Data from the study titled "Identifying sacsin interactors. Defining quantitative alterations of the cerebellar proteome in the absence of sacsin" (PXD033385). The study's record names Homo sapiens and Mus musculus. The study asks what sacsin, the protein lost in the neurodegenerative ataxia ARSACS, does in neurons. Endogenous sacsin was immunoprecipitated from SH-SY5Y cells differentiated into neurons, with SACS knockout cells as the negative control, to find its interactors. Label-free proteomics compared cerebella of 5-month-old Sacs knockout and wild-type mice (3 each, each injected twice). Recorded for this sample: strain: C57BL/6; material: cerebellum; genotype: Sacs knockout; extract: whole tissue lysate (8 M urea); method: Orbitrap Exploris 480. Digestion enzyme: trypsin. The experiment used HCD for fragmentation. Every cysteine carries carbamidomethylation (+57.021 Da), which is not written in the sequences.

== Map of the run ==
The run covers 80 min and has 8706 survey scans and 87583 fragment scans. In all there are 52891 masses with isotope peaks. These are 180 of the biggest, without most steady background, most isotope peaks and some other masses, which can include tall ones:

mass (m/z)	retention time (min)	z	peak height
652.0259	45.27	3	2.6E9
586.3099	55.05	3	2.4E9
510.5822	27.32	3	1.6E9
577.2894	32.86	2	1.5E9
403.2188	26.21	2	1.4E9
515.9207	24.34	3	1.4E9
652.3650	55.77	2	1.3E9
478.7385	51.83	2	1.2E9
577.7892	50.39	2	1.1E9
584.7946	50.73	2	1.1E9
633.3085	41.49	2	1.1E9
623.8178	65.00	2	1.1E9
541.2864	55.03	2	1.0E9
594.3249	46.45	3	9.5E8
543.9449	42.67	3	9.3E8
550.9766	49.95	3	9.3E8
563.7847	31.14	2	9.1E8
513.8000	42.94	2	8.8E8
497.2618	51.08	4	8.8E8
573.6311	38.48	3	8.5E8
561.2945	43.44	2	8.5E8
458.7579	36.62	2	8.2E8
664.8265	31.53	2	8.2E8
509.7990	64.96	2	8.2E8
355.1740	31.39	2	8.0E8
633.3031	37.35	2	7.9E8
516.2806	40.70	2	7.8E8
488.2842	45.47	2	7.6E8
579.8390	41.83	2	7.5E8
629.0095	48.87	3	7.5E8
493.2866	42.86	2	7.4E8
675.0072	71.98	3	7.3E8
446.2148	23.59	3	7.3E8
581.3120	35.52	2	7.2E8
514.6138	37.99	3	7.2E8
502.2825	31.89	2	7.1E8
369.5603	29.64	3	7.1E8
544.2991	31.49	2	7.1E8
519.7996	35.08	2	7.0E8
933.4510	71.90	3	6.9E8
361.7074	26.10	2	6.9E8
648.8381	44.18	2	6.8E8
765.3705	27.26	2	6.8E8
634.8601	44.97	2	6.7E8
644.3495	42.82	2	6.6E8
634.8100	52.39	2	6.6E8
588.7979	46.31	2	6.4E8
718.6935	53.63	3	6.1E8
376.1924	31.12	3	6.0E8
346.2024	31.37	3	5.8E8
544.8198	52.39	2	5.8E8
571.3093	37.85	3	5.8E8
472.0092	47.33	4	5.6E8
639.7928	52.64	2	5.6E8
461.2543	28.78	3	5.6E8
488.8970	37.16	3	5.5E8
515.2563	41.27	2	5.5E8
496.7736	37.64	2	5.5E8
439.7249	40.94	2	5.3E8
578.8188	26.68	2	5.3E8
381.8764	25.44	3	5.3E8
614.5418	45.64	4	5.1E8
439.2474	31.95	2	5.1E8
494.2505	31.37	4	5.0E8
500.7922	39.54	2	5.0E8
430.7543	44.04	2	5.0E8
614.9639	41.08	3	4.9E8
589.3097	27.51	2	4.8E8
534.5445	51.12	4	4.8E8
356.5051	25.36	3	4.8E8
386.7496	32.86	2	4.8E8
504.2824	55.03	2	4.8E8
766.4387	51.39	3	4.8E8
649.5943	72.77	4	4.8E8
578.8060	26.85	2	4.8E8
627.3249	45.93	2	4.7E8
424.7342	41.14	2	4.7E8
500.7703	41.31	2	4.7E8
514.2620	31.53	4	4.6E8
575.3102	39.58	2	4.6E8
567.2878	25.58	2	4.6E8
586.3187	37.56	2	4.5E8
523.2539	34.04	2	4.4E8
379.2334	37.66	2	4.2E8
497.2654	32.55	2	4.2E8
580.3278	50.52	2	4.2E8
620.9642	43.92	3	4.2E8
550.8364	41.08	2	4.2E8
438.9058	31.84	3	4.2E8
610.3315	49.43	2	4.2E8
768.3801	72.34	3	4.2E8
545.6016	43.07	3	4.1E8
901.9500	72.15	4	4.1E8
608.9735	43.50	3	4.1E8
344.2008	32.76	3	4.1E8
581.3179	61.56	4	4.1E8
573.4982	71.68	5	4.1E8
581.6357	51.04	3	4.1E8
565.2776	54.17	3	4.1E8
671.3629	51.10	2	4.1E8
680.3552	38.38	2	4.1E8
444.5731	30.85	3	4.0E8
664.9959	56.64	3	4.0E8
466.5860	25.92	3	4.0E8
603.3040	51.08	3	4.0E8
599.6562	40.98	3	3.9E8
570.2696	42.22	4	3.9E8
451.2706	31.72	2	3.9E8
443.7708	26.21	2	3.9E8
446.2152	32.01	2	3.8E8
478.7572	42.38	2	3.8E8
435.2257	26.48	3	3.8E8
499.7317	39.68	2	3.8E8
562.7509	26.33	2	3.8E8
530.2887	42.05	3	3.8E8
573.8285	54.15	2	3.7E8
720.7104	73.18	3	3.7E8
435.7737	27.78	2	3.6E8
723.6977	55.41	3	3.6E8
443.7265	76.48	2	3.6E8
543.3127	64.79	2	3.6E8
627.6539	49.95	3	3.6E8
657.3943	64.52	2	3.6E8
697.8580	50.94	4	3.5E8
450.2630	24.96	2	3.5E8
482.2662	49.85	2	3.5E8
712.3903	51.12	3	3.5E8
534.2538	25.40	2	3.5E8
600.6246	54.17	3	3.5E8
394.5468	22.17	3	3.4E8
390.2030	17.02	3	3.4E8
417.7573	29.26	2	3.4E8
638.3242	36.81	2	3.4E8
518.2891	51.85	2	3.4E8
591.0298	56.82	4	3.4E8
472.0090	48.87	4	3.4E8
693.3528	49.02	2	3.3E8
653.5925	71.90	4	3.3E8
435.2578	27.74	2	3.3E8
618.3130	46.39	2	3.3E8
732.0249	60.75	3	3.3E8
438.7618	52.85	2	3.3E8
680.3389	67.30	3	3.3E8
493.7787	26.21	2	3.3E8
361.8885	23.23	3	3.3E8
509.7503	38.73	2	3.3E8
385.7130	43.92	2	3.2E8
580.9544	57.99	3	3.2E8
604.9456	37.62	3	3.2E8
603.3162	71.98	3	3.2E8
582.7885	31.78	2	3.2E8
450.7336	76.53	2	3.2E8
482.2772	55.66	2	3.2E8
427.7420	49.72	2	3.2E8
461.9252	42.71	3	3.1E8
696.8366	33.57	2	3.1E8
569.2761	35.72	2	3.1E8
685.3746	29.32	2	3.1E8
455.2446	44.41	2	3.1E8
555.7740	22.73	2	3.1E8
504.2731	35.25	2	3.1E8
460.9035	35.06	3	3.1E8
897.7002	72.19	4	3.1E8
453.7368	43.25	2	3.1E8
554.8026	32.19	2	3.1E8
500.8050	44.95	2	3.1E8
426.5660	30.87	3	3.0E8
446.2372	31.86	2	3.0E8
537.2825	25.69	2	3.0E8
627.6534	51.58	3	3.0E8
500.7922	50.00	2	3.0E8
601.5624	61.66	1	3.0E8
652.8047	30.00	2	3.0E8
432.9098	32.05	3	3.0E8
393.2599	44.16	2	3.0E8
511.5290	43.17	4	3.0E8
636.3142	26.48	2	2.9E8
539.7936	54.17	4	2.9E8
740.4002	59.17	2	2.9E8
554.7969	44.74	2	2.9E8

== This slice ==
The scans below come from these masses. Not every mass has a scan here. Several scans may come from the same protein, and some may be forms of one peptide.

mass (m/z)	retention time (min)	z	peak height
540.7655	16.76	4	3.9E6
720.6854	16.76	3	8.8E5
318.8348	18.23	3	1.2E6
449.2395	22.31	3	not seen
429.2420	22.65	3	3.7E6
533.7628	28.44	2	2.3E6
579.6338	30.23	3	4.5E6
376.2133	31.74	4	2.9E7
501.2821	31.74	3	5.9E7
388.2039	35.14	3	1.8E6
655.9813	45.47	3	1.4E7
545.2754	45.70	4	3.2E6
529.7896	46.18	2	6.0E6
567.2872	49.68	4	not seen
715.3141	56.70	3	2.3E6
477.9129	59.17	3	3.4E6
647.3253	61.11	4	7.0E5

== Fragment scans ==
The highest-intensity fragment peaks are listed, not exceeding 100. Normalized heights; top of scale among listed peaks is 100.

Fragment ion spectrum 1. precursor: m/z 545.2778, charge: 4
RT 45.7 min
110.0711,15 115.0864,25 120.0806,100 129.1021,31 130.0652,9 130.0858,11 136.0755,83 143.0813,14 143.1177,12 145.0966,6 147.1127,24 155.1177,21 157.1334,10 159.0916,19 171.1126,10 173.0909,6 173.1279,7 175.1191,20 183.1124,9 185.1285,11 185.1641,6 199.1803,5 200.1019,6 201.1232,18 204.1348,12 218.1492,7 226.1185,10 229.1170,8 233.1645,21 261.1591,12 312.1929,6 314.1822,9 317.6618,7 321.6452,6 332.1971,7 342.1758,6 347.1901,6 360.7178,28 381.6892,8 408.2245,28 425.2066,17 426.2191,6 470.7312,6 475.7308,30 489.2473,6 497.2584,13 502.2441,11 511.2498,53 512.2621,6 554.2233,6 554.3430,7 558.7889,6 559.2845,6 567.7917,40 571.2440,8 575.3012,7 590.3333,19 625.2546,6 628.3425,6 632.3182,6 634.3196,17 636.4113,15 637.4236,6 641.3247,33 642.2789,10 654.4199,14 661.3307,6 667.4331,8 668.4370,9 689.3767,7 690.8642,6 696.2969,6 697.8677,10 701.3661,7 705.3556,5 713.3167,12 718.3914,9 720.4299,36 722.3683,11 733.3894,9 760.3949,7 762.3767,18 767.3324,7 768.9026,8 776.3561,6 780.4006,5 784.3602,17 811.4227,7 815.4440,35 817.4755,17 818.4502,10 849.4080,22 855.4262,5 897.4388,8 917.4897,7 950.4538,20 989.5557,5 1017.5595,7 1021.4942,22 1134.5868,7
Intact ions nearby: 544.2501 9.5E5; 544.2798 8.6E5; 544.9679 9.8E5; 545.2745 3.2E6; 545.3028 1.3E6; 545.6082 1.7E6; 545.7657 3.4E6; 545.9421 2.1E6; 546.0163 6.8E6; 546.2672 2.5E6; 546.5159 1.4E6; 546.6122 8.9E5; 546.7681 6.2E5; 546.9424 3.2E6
What each peak is: 110.0711 [H immonium] | 115.0864 [a(2)] | 120.0806 [F immonium] | 143.0813 [b(2)] | 145.0966 [int. AT-CO] | 157.1334 [int. AL-CO] | 173.0909 [int. AT] | 175.1191 [y(1)] | 185.1285 [int. AL] | 200.1019 [b(3)] | 233.1645 [int. LF-CO] | 261.1591 [int. LF] | 317.6618 [y(5)++] | 332.1971 [int. ALF] | 381.6892 [y(7)++] | 425.2066 [y(8)++] | 426.2191 [y(3)] | 475.7308 [y(9)++] | 497.2584 [y(4)] | 502.2441 [y(10)-H2O++] | 511.2498 [y(10)++] | 554.2233 [b(7)-NH3] | 558.7889 [y(11)-H2O++] | 559.2845 [y(11)-NH3++] | 567.7917 [y(11)++] | 571.2440 [b(7)] | 625.2546 [b(8)-NH3] | 632.3182 [y(12)-H2O++] | 634.3196 [y(5)] | 641.3247 [y(12)++] | 642.2789 [b(8)] | 696.2969 [b(9)-NH3] | 697.8677 [y(13)++] | 705.3556 [y(6)] | 713.3167 [b(9)] | 733.3894 [y(14)++] | 760.3949 [y(15)-NH3++] | 762.3767 [y(7)] | 767.3324 [b(10)-NH3] | 768.9026 [y(15)++] | 784.3602 [b(10)] | 849.4080 [y(8)] | 897.4388 [b(11)] | 950.4538 [y(9)] | 1021.4942 [y(10)] | 1134.5868 [y(11)]
Match: AAGAGNEAAALFLATSGAHANHR (probable)
Further peaks fit a co-eluting peptide: KLTPITYPQGLAMAK, 3+, precursor 544.65. Ions: 147.1127 [y(1)] | 218.1492 [y(2)] | 590.3333 [y(6)] | 654.4199 [b(6)] | 718.3914 [y(7)] | 815.4440 [y(8)] | 817.4755 [b(7)]

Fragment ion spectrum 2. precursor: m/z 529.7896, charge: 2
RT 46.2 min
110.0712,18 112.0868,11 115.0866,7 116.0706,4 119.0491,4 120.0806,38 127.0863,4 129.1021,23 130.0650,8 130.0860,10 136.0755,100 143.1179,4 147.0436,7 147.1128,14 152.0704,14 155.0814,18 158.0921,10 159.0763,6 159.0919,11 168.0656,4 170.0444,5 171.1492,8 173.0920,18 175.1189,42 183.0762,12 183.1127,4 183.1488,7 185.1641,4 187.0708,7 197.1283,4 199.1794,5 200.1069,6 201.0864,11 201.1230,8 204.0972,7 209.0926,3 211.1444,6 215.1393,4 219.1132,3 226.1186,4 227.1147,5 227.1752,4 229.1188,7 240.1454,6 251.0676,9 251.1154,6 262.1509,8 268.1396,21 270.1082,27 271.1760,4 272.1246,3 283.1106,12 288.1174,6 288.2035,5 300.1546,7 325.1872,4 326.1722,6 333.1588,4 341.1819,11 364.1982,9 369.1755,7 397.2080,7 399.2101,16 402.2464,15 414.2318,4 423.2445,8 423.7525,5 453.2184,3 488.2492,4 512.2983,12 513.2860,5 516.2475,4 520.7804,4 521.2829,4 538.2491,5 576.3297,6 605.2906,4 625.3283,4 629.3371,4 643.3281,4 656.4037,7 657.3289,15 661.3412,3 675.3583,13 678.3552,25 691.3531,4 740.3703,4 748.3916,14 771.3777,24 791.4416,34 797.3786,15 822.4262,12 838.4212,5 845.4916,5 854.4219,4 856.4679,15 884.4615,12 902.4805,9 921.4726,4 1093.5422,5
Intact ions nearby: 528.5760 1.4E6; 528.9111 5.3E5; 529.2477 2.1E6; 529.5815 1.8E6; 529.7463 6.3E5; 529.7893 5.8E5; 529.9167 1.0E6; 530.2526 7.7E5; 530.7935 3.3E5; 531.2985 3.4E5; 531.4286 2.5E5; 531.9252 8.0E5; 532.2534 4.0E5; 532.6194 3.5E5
What each peak is: 112.0868 [R-NH3 immonium] | 120.0806 [F immonium] | 158.0921 [y(1)-NH3] | 175.1189 [y(1)] | 240.1454 [a(2)] | 251.1154 [b(2)-NH3] | 268.1396 [b(2)] | 271.1760 [y(2)-NH3] | 288.2035 [y(2)] | 364.1982 [b(3)-NH3] | 402.2464 [y(3)] | 520.7804 [prec-H2O++] | 521.2829 [prec-NH3++] | 629.3371 [a(5)] | 657.3289 [b(5)] | 678.3552 [y(5)] | 771.3777 [b(6)] | 791.4416 [y(6)] | 856.4679 [a(7)] | 884.4615 [b(7)]
Match: [-17.0265]-QRLFENLR (secure)

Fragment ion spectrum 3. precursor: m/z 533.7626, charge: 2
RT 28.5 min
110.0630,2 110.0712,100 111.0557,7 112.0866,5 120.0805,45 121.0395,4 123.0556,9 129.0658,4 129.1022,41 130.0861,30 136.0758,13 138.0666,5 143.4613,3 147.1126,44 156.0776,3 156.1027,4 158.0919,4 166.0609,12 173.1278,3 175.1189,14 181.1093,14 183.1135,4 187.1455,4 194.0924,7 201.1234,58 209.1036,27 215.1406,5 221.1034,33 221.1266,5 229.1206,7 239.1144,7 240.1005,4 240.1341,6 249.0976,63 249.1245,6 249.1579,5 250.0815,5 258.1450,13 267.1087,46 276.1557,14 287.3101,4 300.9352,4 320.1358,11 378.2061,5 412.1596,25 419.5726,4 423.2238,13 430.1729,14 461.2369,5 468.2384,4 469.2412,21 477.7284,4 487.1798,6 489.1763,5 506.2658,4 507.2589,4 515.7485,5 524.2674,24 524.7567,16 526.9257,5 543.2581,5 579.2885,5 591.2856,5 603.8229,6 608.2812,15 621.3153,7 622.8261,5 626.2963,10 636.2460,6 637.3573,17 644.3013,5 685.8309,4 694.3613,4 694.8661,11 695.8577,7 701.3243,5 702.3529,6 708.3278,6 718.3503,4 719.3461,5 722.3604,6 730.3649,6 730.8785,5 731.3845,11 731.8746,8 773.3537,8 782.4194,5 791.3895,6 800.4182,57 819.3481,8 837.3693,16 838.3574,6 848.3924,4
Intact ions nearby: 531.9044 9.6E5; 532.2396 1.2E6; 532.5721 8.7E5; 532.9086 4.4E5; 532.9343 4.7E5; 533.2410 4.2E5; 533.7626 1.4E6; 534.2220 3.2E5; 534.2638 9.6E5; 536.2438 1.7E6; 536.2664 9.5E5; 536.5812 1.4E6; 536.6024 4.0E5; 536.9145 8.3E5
What each peak is: 110.0712 [H immonium] | 120.0805 [F immonium] | 129.1022 [y(1)-H2O] | 130.0861 [y(1)-NH3] | 136.0758 [Y immonium] | 147.1126 [y(1)] | 187.1455 [int. LT-CO] | 215.1406 [int. LT] | 221.1266 [int. TF-CO] | 239.1144 [a(2)] | 249.0976 [b(2)-H2O] | 249.1245 [int. TF] | 258.1450 [y(2)-H2O] | 267.1087 [b(2)] | 276.1557 [y(2)] | 412.1596 [b(3)-H2O] | 423.2238 [y(3)] | 430.1729 [b(3)] | 469.2412 [y(7)++] | 506.2658 [y(4)-H2O] | 524.2674 [y(4)] | 524.7567 [prec-H2O++] | 543.2581 [b(4)] | 626.2963 [b(5)-H2O] | 637.3573 [y(5)] | 644.3013 [b(5)] | 773.3537 [b(6)-H2O] | 782.4194 [y(6)-H2O] | 800.4182 [y(6)]
Match: EHYLTFEK (secure)

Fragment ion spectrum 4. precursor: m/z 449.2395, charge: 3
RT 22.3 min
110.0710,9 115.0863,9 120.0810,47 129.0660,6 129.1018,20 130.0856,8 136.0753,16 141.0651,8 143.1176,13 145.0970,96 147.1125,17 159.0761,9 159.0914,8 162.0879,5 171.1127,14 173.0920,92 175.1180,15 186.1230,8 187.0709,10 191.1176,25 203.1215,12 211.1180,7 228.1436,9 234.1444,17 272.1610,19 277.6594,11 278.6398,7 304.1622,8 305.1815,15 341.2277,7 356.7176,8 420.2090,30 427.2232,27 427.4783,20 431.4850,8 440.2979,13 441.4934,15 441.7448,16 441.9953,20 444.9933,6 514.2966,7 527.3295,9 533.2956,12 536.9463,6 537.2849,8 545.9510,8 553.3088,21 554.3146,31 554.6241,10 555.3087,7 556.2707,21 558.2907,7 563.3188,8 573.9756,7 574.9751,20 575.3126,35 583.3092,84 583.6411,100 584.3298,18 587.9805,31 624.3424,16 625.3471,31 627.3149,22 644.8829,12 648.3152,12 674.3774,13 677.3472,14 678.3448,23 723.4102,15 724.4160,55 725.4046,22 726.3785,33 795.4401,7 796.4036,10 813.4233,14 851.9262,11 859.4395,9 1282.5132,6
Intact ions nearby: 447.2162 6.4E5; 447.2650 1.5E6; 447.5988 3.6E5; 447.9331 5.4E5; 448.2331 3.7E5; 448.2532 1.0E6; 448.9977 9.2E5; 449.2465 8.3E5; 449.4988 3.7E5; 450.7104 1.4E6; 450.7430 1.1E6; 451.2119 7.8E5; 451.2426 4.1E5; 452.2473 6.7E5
What each peak is: 129.1018 [y(1)-H2O] | 130.0856 [y(1)-NH3] | 147.1125 [y(1)] | 211.1180 [b(2)-NH3] | 228.1436 [b(2)] | 234.1444 [y(2)] | 305.1815 [y(3)] | 341.2277 [b(3)] | 420.2090 [y(4)] | 440.2979 [b(4)] | 527.3295 [b(5)] | 533.2956 [y(5)] | 648.3152 [y(6)] | 813.4233 [b(8)]
Match: ARIVSGNDLDASK (probable)

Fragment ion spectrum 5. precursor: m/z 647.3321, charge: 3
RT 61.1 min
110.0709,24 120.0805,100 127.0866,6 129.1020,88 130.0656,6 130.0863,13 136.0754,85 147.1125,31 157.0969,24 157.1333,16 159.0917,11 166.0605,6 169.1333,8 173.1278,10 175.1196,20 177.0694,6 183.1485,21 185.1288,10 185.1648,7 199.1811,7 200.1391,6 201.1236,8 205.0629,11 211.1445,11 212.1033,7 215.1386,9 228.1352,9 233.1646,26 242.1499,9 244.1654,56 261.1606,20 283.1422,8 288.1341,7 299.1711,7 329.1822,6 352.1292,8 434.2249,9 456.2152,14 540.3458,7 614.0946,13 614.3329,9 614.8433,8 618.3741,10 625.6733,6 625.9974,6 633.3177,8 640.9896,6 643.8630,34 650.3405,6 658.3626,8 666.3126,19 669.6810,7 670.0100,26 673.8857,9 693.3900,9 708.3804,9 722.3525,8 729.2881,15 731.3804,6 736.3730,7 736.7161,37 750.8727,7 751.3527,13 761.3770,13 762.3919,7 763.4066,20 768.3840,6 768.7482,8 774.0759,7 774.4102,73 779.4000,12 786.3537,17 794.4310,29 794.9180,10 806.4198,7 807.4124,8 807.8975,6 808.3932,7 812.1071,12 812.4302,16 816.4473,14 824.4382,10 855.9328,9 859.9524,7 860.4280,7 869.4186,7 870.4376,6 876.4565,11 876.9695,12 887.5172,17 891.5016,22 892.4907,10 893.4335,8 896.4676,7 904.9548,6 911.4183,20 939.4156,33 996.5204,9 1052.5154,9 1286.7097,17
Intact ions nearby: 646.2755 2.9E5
What each peak is: 120.0805 [F immonium] | 175.1196 [y(1)] | 177.0694 [a(2)] | 205.0629 [b(2)] | 288.1341 [b(3)-CH4SO] | 352.1292 [b(3)] | 640.9896 [prec-H2O+++] | 643.8630 [y(11)++] | 693.3900 [y(12)++] | 763.4066 [y(6)] | 794.4310 [y(14)++] | 891.5016 [y(7)] | 896.4676 [y(16)++] | 1286.7097 [y(11)]
Match: M[+15.9949]GFSDVPNAIKIEFAQR selected as M+1 (favoured)

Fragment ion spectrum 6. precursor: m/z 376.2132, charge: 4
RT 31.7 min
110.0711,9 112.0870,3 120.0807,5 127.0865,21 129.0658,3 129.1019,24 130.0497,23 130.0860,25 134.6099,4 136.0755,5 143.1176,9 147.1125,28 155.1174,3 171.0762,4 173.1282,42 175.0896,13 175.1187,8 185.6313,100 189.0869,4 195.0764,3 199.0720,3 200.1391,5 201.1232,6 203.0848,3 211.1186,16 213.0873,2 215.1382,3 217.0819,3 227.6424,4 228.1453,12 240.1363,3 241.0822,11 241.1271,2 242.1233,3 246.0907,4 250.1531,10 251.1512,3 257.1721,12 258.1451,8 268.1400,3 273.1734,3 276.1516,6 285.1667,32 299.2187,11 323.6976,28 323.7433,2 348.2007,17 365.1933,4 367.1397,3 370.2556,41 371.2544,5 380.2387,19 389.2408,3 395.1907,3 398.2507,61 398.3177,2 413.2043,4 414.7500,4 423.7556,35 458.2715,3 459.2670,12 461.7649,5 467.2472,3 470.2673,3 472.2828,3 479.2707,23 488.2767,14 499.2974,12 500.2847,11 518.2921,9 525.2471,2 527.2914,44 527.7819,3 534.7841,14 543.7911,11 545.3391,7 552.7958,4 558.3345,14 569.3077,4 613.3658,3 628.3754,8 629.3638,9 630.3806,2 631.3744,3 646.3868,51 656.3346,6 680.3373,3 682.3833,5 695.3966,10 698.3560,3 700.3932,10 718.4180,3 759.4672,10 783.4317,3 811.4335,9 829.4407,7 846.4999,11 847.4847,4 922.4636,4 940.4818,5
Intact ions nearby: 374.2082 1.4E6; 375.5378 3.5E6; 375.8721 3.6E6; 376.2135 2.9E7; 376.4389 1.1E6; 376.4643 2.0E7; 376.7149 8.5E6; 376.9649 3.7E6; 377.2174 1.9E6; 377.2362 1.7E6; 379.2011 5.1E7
What each peak is: 112.0870 [R-NH3 immonium] | 129.1019 [y(1)-H2O] | 130.0860 [y(1)-NH3] | 147.1125 [y(1)] | 173.1282 [int. SI-CO] | 189.0869 [int. ES-CO] | 199.0720 [int. ES-H2O] | 201.1232 [int. SI] | 211.1186 [b(2)-NH3] | 215.1382 [int. IT] | 217.0819 [int. ES] | 228.1453 [b(2)] | 257.1721 [a(3)] | 258.1451 [y(2)-H2O] | 268.1400 [b(3)-NH3] | 273.1734 [y(4)++] | 276.1516 [y(2)] | 285.1667 [b(3)] | 323.6976 [y(5)++] | 370.2556 [a(4)] | 380.2387 [y(6)++] | 389.2408 [y(3)] | 398.2507 [b(4)] | 414.7500 [y(7)-H2O++] | 423.7556 [y(7)++] | 458.2715 [int. SITR] | 479.2707 [y(8)-H2O++] | 488.2767 [y(8)++] | 499.2974 [a(5)] | 500.2847 [int. TRLE] | 527.2914 [b(5)] | 543.7911 [y(9)-H2O++] | 545.3391 [y(4)] | 552.7958 [y(9)++] | 628.3754 [y(5)-H2O] | 629.3638 [y(5)-NH3] | 646.3868 [y(5)] | 656.3346 [b(6)] | 759.4672 [y(6)] | 846.4999 [y(7)]
Match: ARGLEESITRLEK (secure)

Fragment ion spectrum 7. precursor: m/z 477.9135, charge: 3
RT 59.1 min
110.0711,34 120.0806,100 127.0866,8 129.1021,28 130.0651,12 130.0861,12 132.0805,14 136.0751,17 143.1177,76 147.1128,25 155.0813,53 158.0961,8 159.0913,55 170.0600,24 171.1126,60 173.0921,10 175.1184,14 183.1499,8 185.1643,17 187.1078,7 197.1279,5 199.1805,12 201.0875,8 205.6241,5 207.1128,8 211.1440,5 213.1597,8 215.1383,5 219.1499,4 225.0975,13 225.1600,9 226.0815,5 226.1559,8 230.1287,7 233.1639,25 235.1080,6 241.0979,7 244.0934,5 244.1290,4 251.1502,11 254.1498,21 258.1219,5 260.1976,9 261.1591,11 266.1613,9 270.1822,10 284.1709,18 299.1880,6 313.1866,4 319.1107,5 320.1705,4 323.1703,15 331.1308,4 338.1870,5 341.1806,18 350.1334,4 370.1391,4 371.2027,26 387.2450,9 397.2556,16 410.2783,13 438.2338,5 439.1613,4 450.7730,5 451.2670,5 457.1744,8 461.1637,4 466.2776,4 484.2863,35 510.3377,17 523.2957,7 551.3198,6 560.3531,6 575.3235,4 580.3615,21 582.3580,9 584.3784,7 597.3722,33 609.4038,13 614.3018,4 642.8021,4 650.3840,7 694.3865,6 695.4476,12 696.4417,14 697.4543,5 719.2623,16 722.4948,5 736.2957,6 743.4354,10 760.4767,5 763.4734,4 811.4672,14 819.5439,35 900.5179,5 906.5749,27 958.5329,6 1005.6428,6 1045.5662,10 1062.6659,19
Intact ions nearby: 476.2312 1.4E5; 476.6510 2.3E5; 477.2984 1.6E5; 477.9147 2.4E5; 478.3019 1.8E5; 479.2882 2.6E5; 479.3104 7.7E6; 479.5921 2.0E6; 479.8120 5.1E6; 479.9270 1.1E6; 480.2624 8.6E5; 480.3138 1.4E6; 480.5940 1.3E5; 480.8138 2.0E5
What each peak is: 110.0711 [H immonium] | 120.0806 [F immonium] | 129.1021 [y(1)-H2O] | 130.0861 [y(1)-NH3] | 147.1128 [y(1)] | 159.0913 [W immonium] | 230.1287 [a(2)] | 258.1219 [b(2)] | 266.1613 [y(2)-H2O] | 284.1709 [y(2)] | 299.1880 [y(5)++] | 350.1334 [int. SFD] | 371.2027 [y(3)] | 451.2670 [int. LLSH] | 466.2776 [y(4)-H2O] | 484.2863 [y(4)] | 597.3722 [y(5)] | 696.4417 [y(6)] | 736.2957 [b(6)] | 811.4672 [y(7)] | 958.5329 [y(8)] | 1045.5662 [y(9)]
Match: WAESFDVLLSHK (secure)

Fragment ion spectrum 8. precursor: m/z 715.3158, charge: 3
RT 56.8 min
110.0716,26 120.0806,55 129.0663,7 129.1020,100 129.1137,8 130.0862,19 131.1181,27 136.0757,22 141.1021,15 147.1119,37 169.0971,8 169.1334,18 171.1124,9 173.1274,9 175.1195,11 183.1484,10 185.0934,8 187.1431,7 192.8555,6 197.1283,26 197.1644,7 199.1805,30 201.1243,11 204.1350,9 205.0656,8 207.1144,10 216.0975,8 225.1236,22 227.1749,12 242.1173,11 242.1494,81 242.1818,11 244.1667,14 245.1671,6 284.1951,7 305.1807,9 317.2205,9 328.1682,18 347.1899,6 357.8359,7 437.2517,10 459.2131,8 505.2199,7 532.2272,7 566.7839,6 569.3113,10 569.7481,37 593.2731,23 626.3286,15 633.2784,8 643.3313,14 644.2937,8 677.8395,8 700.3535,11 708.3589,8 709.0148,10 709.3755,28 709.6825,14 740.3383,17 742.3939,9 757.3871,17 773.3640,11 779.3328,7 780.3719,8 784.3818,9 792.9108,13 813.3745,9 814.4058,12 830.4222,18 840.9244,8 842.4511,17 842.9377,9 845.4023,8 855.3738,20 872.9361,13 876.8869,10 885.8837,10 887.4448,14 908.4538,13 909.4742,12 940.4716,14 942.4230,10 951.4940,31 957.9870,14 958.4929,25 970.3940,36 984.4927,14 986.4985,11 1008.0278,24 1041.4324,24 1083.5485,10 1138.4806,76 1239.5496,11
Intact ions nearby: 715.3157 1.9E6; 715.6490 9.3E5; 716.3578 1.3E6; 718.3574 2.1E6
What each peak is: 120.0806 [F immonium] | 129.1020 [y(1)-H2O] | 130.0862 [y(1)-NH3] | 147.1119 [y(1)] | 225.1236 [b(2)-NH3] | 242.1494 [b(2)] | 305.1807 [y(3)] | 328.1682 [int. MPV] | 459.2131 [int. MPVM] | 532.2272 [int. PVMGM[+15.9949]] | 569.3113 [b(5)] | 569.7481 [y(10)++] | 593.2731 [y(5)] | 633.2784 [int. PVMGM[+15.9949]T] | 700.3535 [b(6)] | 740.3383 [y(6)] | 757.3871 [b(7)] | 855.3738 [y(7)] | 876.8869 [y(16)-H2O++] | 885.8837 [y(16)++] | 970.3940 [y(8)] | 1041.4324 [y(9)] | 1138.4806 [y(10)] | 1239.5496 [y(11)]
Match: LQMPVMGM[+15.9949]TPADDFCQGTK selected as M+1 (favoured); else LQMPVM[+15.9949]GMTPADDFCQGTK selected as M+1 (outside chance)
Localization is not certain.

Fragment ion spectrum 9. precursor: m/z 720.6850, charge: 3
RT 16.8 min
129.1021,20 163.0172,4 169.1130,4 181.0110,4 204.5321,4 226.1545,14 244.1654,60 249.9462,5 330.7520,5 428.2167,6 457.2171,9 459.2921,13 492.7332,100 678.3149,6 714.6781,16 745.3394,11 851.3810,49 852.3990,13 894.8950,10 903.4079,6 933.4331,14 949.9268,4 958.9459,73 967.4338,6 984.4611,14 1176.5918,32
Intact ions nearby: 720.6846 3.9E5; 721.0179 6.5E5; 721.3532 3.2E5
What each peak is: 129.1021 [y(1)-H2O] | 226.1545 [y(2)-H2O] | 244.1654 [y(2)] | 428.2167 [int. PDSK] | 457.2171 [b(4)] | 459.2921 [y(4)] | 492.7332 [b(9)++] | 714.6781 [prec-H2O+++] | 745.3394 [b(14)++] | 851.3810 [b(16)++] | 852.3990 [b(8)-NH3] | 894.8950 [b(17)++] | 958.9459 [b(18)++] | 967.4338 [b(9)-NH3] | 984.4611 [b(9)] | 1176.5918 [y(11)]
Match: GRQDAGRQDPGSYTPDSKPK (probable)

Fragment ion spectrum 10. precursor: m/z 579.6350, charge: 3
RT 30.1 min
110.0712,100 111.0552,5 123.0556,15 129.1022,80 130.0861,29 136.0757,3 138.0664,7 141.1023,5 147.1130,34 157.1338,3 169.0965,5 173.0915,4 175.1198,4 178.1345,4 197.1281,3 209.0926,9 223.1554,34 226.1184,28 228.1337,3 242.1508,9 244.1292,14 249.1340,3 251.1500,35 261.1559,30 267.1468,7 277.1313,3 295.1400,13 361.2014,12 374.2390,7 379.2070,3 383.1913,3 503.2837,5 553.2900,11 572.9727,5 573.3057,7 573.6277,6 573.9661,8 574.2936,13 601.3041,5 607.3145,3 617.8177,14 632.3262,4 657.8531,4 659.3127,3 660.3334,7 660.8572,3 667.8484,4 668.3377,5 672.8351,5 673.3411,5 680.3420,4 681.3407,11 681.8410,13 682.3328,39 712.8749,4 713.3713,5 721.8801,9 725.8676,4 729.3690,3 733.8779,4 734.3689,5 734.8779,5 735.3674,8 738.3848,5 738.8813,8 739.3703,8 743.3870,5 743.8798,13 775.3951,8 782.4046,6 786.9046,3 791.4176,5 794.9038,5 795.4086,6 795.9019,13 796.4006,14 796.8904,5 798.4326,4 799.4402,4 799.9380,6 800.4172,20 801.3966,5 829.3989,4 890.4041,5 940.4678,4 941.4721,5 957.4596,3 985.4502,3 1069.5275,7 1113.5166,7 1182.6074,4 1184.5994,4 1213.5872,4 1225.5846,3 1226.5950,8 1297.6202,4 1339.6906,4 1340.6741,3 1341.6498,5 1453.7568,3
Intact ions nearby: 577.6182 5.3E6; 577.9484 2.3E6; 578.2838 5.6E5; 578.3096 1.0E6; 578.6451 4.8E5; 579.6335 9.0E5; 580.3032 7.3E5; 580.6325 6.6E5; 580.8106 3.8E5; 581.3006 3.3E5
What each peak is: 110.0712 [H immonium] | 129.1022 [y(1)-H2O] | 130.0861 [y(1)-NH3] | 147.1130 [y(1)] | 244.1292 [y(2)-NH3] | 261.1559 [y(2)] | 374.2390 [y(3)] | 503.2837 [y(4)] | 553.2900 [b(9)++] | 573.6277 [prec-H2O+++] | 573.9661 [prec-NH3+++] | 617.8177 [b(10)++] | 632.3262 [y(5)] | 673.3411 [b(11)-H2O++] | 682.3328 [b(11)++] | 734.8779 [y(12)-NH3++] | 738.8813 [b(12)++] | 743.3870 [y(12)++] | 786.9046 [b(13)-H2O++] | 791.4176 [y(13)-H2O++] | 795.9019 [b(13)++] | 796.4006 [b(13)++ M+1] | 800.4172 [y(13)++]
Match: HNLEQDLVREELNK (secure)

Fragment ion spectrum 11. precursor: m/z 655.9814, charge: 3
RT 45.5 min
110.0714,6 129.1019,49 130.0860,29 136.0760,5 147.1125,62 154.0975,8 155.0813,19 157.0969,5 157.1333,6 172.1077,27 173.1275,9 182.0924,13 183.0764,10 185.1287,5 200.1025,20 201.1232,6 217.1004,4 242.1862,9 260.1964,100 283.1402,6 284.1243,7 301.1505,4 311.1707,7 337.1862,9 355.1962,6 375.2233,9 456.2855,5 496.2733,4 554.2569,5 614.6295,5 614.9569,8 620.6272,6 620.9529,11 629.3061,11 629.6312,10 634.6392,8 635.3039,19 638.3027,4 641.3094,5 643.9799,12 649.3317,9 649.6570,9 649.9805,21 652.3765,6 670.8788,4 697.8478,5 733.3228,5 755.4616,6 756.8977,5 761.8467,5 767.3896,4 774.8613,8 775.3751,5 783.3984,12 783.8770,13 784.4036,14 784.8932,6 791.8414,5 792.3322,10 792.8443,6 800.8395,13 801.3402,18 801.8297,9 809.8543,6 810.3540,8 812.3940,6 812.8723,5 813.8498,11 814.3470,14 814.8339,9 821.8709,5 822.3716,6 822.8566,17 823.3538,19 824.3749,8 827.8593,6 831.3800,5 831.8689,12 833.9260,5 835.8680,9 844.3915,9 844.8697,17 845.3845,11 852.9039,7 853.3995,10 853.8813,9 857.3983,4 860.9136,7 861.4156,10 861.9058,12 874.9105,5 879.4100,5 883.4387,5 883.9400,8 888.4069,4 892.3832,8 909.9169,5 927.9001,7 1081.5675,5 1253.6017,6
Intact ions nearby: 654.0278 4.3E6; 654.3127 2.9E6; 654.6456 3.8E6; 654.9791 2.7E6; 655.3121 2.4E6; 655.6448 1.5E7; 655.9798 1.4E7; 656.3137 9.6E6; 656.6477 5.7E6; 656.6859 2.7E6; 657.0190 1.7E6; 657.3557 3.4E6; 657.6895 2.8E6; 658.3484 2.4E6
What each peak is: 110.0714 [H immonium] | 129.1019 [y(1)-H2O] | 130.0860 [y(1)-NH3] | 136.0760 [Y immonium] | 147.1125 [y(1)] | 217.1004 [a(2)] | 242.1862 [y(2)-H2O] | 260.1964 [y(2)] | 375.2233 [y(3)] | 733.3228 [b(6)] | 812.3940 [y(13)++] | 860.9136 [y(14)++] | 861.4156 [y(14)++ M+1]
Match: M[+15.9949]PPDYISHFQEQTDLK selected as M+1 (uncertain); else MP[+15.9949]PDYISHFQEQTDLK selected as M+1 (outside chance)
Localization is not certain.

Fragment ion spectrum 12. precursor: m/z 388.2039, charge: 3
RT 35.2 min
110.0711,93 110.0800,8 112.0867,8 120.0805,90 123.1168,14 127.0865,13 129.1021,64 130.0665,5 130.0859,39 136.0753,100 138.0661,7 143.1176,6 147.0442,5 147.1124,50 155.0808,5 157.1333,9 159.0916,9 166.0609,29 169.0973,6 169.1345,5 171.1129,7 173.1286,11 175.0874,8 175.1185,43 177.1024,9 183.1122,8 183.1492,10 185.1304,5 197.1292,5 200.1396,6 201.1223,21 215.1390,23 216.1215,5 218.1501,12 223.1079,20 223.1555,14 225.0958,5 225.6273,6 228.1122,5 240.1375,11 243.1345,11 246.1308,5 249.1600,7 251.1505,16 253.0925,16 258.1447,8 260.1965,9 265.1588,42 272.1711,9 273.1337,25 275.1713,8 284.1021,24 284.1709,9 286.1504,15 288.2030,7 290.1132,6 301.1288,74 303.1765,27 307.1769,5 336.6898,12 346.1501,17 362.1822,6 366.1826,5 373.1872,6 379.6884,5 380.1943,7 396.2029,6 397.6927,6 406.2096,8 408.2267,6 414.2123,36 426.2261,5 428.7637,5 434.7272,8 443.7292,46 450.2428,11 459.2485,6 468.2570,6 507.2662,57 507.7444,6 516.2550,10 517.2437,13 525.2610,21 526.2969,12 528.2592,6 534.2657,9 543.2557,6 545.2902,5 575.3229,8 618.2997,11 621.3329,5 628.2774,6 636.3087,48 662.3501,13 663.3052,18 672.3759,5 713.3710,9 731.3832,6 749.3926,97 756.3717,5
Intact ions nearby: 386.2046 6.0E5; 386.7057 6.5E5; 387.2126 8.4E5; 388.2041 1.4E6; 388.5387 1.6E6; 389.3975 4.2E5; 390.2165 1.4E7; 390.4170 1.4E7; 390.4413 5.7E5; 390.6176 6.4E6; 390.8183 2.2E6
What each peak is: 110.0711 [H immonium] | 112.0867 [R-NH3 immonium] | 120.0805 [F immonium] | 136.0753 [Y immonium] | 175.1185 [y(1)] | 215.1390 [int. LE-CO] | 223.1555 [int. HL-CO] | 225.6273 [y(3)++] | 243.1345 [int. LE] | 249.1600 [a(2)] | 251.1505 [int. HL] | 273.1337 [int. YH-CO] | 286.1504 [y(2)-NH3] | 301.1288 [int. YH] | 303.1765 [y(2)] | 362.1822 [int. HLE-H2O] | 380.1943 [int. HLE] | 396.2029 [b(3)-H2O] | 414.2123 [b(3)] | 434.7272 [y(7)-H2O++] | 443.7292 [y(7)++] | 450.2428 [y(3)] | 507.2662 [y(4)] | 516.2550 [y(8)-H2O++] | 525.2610 [y(8)++] | 543.2557 [int. YHLE] | 618.2997 [y(5)-H2O] | 636.3087 [y(5)] | 731.3832 [y(6)-H2O] | 749.3926 [y(6)]
Match: LYHLEGFQR (secure)

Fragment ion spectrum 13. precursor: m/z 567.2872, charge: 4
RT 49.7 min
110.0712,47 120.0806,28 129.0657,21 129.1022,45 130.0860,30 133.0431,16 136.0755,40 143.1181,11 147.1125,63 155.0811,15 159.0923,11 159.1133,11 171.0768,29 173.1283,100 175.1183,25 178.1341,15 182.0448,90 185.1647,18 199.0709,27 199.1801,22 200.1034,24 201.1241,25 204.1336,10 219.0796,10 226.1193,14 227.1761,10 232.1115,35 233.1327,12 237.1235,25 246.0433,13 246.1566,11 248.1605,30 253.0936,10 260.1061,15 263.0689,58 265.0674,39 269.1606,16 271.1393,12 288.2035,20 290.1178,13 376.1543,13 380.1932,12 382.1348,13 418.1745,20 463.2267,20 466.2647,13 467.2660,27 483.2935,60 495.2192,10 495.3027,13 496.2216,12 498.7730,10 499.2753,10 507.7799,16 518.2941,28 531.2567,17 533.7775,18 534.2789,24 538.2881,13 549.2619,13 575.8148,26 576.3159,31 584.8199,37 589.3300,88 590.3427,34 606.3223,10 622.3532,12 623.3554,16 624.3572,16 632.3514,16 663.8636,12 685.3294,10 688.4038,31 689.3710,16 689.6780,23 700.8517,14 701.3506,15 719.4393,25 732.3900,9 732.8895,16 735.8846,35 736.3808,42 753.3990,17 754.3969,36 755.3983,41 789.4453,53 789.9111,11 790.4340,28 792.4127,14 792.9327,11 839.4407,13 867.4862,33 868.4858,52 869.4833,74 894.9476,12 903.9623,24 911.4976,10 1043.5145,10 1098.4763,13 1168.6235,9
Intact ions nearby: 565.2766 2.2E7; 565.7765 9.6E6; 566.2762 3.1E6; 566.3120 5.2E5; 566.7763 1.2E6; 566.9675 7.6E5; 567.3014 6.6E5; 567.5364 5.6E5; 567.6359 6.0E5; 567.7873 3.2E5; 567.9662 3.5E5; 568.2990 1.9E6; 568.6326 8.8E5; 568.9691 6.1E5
What each peak is: 110.0712 [H immonium] | 129.1022 [y(1)-H2O] | 130.0860 [y(1)-NH3] | 133.0431 [C(cam) immonium] | 147.1125 [y(1)] | 159.0923 [W immonium] | 173.1283 [a(2)] | 201.1241 [b(2)] | 663.8636 [y(11)++] | 732.3900 [y(12)++] | 732.8895 [y(12)++ M+1] | 789.9111 [y(13)++] | 839.4407 [y(14)++] | 894.9476 [y(15)-H2O++] | 903.9623 [y(15)++] | 1043.5145 [y(8)]
Match: SICVEVDHGLLPREEWQAK (probable)

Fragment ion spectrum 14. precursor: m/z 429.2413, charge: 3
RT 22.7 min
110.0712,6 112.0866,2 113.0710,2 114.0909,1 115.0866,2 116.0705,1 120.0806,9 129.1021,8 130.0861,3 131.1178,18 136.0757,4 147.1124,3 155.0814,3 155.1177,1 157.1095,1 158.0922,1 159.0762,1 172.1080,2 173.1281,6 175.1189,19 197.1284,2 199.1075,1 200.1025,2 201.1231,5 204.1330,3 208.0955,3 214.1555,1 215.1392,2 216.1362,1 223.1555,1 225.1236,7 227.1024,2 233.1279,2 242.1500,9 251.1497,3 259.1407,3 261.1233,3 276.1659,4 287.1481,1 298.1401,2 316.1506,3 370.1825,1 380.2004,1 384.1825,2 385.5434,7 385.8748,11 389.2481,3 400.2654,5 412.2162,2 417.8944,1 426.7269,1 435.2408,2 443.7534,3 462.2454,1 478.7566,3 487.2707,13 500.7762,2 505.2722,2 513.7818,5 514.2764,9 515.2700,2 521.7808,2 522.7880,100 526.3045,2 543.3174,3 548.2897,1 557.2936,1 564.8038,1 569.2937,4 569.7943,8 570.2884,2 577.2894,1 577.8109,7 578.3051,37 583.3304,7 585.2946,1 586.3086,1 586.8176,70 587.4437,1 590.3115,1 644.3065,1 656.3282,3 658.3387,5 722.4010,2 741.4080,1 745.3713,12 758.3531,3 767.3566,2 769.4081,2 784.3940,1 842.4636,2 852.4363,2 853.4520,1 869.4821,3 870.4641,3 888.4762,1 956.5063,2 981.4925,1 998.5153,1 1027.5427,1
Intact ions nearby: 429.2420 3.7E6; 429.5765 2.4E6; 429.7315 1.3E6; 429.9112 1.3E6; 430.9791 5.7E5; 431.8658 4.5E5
What each peak is: 110.0712 [H immonium] | 112.0866 [R-NH3 immonium] | 120.0806 [F immonium] | 157.1095 [y(1)-H2O] | 158.0922 [y(1)-NH3] | 159.0762 [int. AS] | 172.1080 [int. QA-CO] | 175.1189 [y(1)] | 197.1284 [int. IT-H2O] | 200.1025 [int. QA] | 214.1555 [a(2)] | 215.1392 [int. IT] | 223.1555 [int. HI-CO] | 225.1236 [b(2)-NH3] | 242.1500 [b(2)] | 251.1497 [int. HI] | 259.1407 [y(2)-NH3] | 276.1659 [y(2)] | 389.2481 [y(3)] | 435.2408 [y(7)-NH3++] | 443.7534 [y(7)++] | 462.2454 [int. ASFR] | 478.7566 [y(8)-NH3++] | 487.2707 [y(8)++] | 513.7818 [y(9)-H2O++] | 514.2764 [y(9)-NH3++] | 522.7880 [y(9)++] | 526.3045 [y(4)] | 577.8109 [y(10)-H2O++] | 578.3051 [y(10)-NH3++] | 583.3304 [y(5)] | 586.8176 [y(10)++] | 722.4010 [y(6)-NH3] | 956.5063 [y(8)-NH3] | 1027.5427 [y(9)-NH3]
Match: IQASFRGHITR (secure)

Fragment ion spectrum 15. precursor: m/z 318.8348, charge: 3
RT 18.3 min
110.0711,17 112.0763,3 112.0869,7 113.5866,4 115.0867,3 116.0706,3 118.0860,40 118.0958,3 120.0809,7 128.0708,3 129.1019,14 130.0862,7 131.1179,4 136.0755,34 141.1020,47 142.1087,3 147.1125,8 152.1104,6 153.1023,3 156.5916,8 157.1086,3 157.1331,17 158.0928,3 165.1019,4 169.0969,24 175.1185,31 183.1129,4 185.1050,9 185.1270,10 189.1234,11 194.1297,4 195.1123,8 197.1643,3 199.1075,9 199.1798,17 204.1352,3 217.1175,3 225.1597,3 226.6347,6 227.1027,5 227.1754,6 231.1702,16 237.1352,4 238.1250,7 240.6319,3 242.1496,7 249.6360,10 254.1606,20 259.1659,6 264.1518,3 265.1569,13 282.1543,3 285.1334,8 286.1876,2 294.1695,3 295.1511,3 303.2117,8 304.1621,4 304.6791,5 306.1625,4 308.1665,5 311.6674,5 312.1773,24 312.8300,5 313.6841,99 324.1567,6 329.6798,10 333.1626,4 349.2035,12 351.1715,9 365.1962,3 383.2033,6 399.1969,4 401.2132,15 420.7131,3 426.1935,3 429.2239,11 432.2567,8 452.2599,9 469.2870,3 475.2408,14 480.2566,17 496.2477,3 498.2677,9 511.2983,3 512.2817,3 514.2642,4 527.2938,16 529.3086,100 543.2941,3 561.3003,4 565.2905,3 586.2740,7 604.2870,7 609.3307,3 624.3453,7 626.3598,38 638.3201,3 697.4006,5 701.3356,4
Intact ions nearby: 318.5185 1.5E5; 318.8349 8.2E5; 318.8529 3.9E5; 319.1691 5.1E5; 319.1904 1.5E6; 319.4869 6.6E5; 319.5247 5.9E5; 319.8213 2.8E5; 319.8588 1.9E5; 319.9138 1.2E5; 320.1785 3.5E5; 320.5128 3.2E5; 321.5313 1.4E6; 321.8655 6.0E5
What each peak is: 110.0711 [H immonium] | 112.0869 [R-NH3 immonium] | 136.0755 [Y immonium] | 156.5916 [y(2)++] | 157.1086 [y(1)-H2O] | 158.0928 [y(1)-NH3] | 175.1185 [y(1)] | 237.1352 [b(2)-NH3] | 238.1250 [y(3)++] | 240.6319 [b(4)++] | 254.1606 [b(2)] | 294.1695 [y(2)-H2O] | 295.1511 [y(2)-NH3] | 312.1773 [y(2)] | 312.8300 [prec-H2O+++] | 351.1715 [y(5)++] | 383.2033 [int. RPE] | 420.7131 [y(6)-NH3++] | 429.2239 [y(6)++] | 452.2599 [a(4)] | 475.2408 [y(3)] | 480.2566 [b(4)] | 586.2740 [y(4)-H2O] | 604.2870 [y(4)] | 701.3356 [y(5)]
Match: PRPEYHR (secure)

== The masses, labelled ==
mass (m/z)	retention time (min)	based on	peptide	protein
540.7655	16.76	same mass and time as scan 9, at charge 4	GRQDAGRQDPGSYTPDSKPK	Mlc1
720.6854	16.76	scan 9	GRQDAGRQDPGSYTPDSKPK	Mlc1
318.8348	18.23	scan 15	PRPEYHR	Gphn
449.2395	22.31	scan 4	ARIVSGNDLDASK	Unc13c
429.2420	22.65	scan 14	IQASFRGHITR	Gap43
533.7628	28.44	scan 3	EHYLTFEK	Psd2
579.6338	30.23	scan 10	HNLEQDLVREELNK	Taok1
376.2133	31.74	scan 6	ARGLEESITRLEK	Palm
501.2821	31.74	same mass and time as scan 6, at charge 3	ARGLEESITRLEK	Palm
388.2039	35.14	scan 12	LYHLEGFQR	Psd2
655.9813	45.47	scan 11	M[+15.9949]PPDYISHFQEQTDLK selected as M+1 (uncertain)	Inpp4b, if the peptide is right
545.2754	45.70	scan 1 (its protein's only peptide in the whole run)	AAGAGNEAAALFLATSGAHANHR	Ankfy1 (rests on one peptide)
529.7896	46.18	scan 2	[-17.0265]-QRLFENLR	Hdac2 (or a close relative)
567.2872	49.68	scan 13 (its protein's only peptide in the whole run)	SICVEVDHGLLPREEWQAK	Thrsp (rests on one peptide)
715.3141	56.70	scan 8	LQMPVMGM[+15.9949]TPADDFCQGTK selected as M+1 (site uncertain)	Dpysl4
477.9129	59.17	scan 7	WAESFDVLLSHK	Rgs8
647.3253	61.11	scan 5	M[+15.9949]GFSDVPNAIKIEFAQR selected as M+1 (uncertain)	Unc13c, if the peptide is right

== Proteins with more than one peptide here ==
- Scans 3 and 12: 2 peptides of PH and SEC7 domain-containing protein 2 (Psd2, Q6P1I6). These scans cover residues 318-326 and 695-702 of its 770 residues.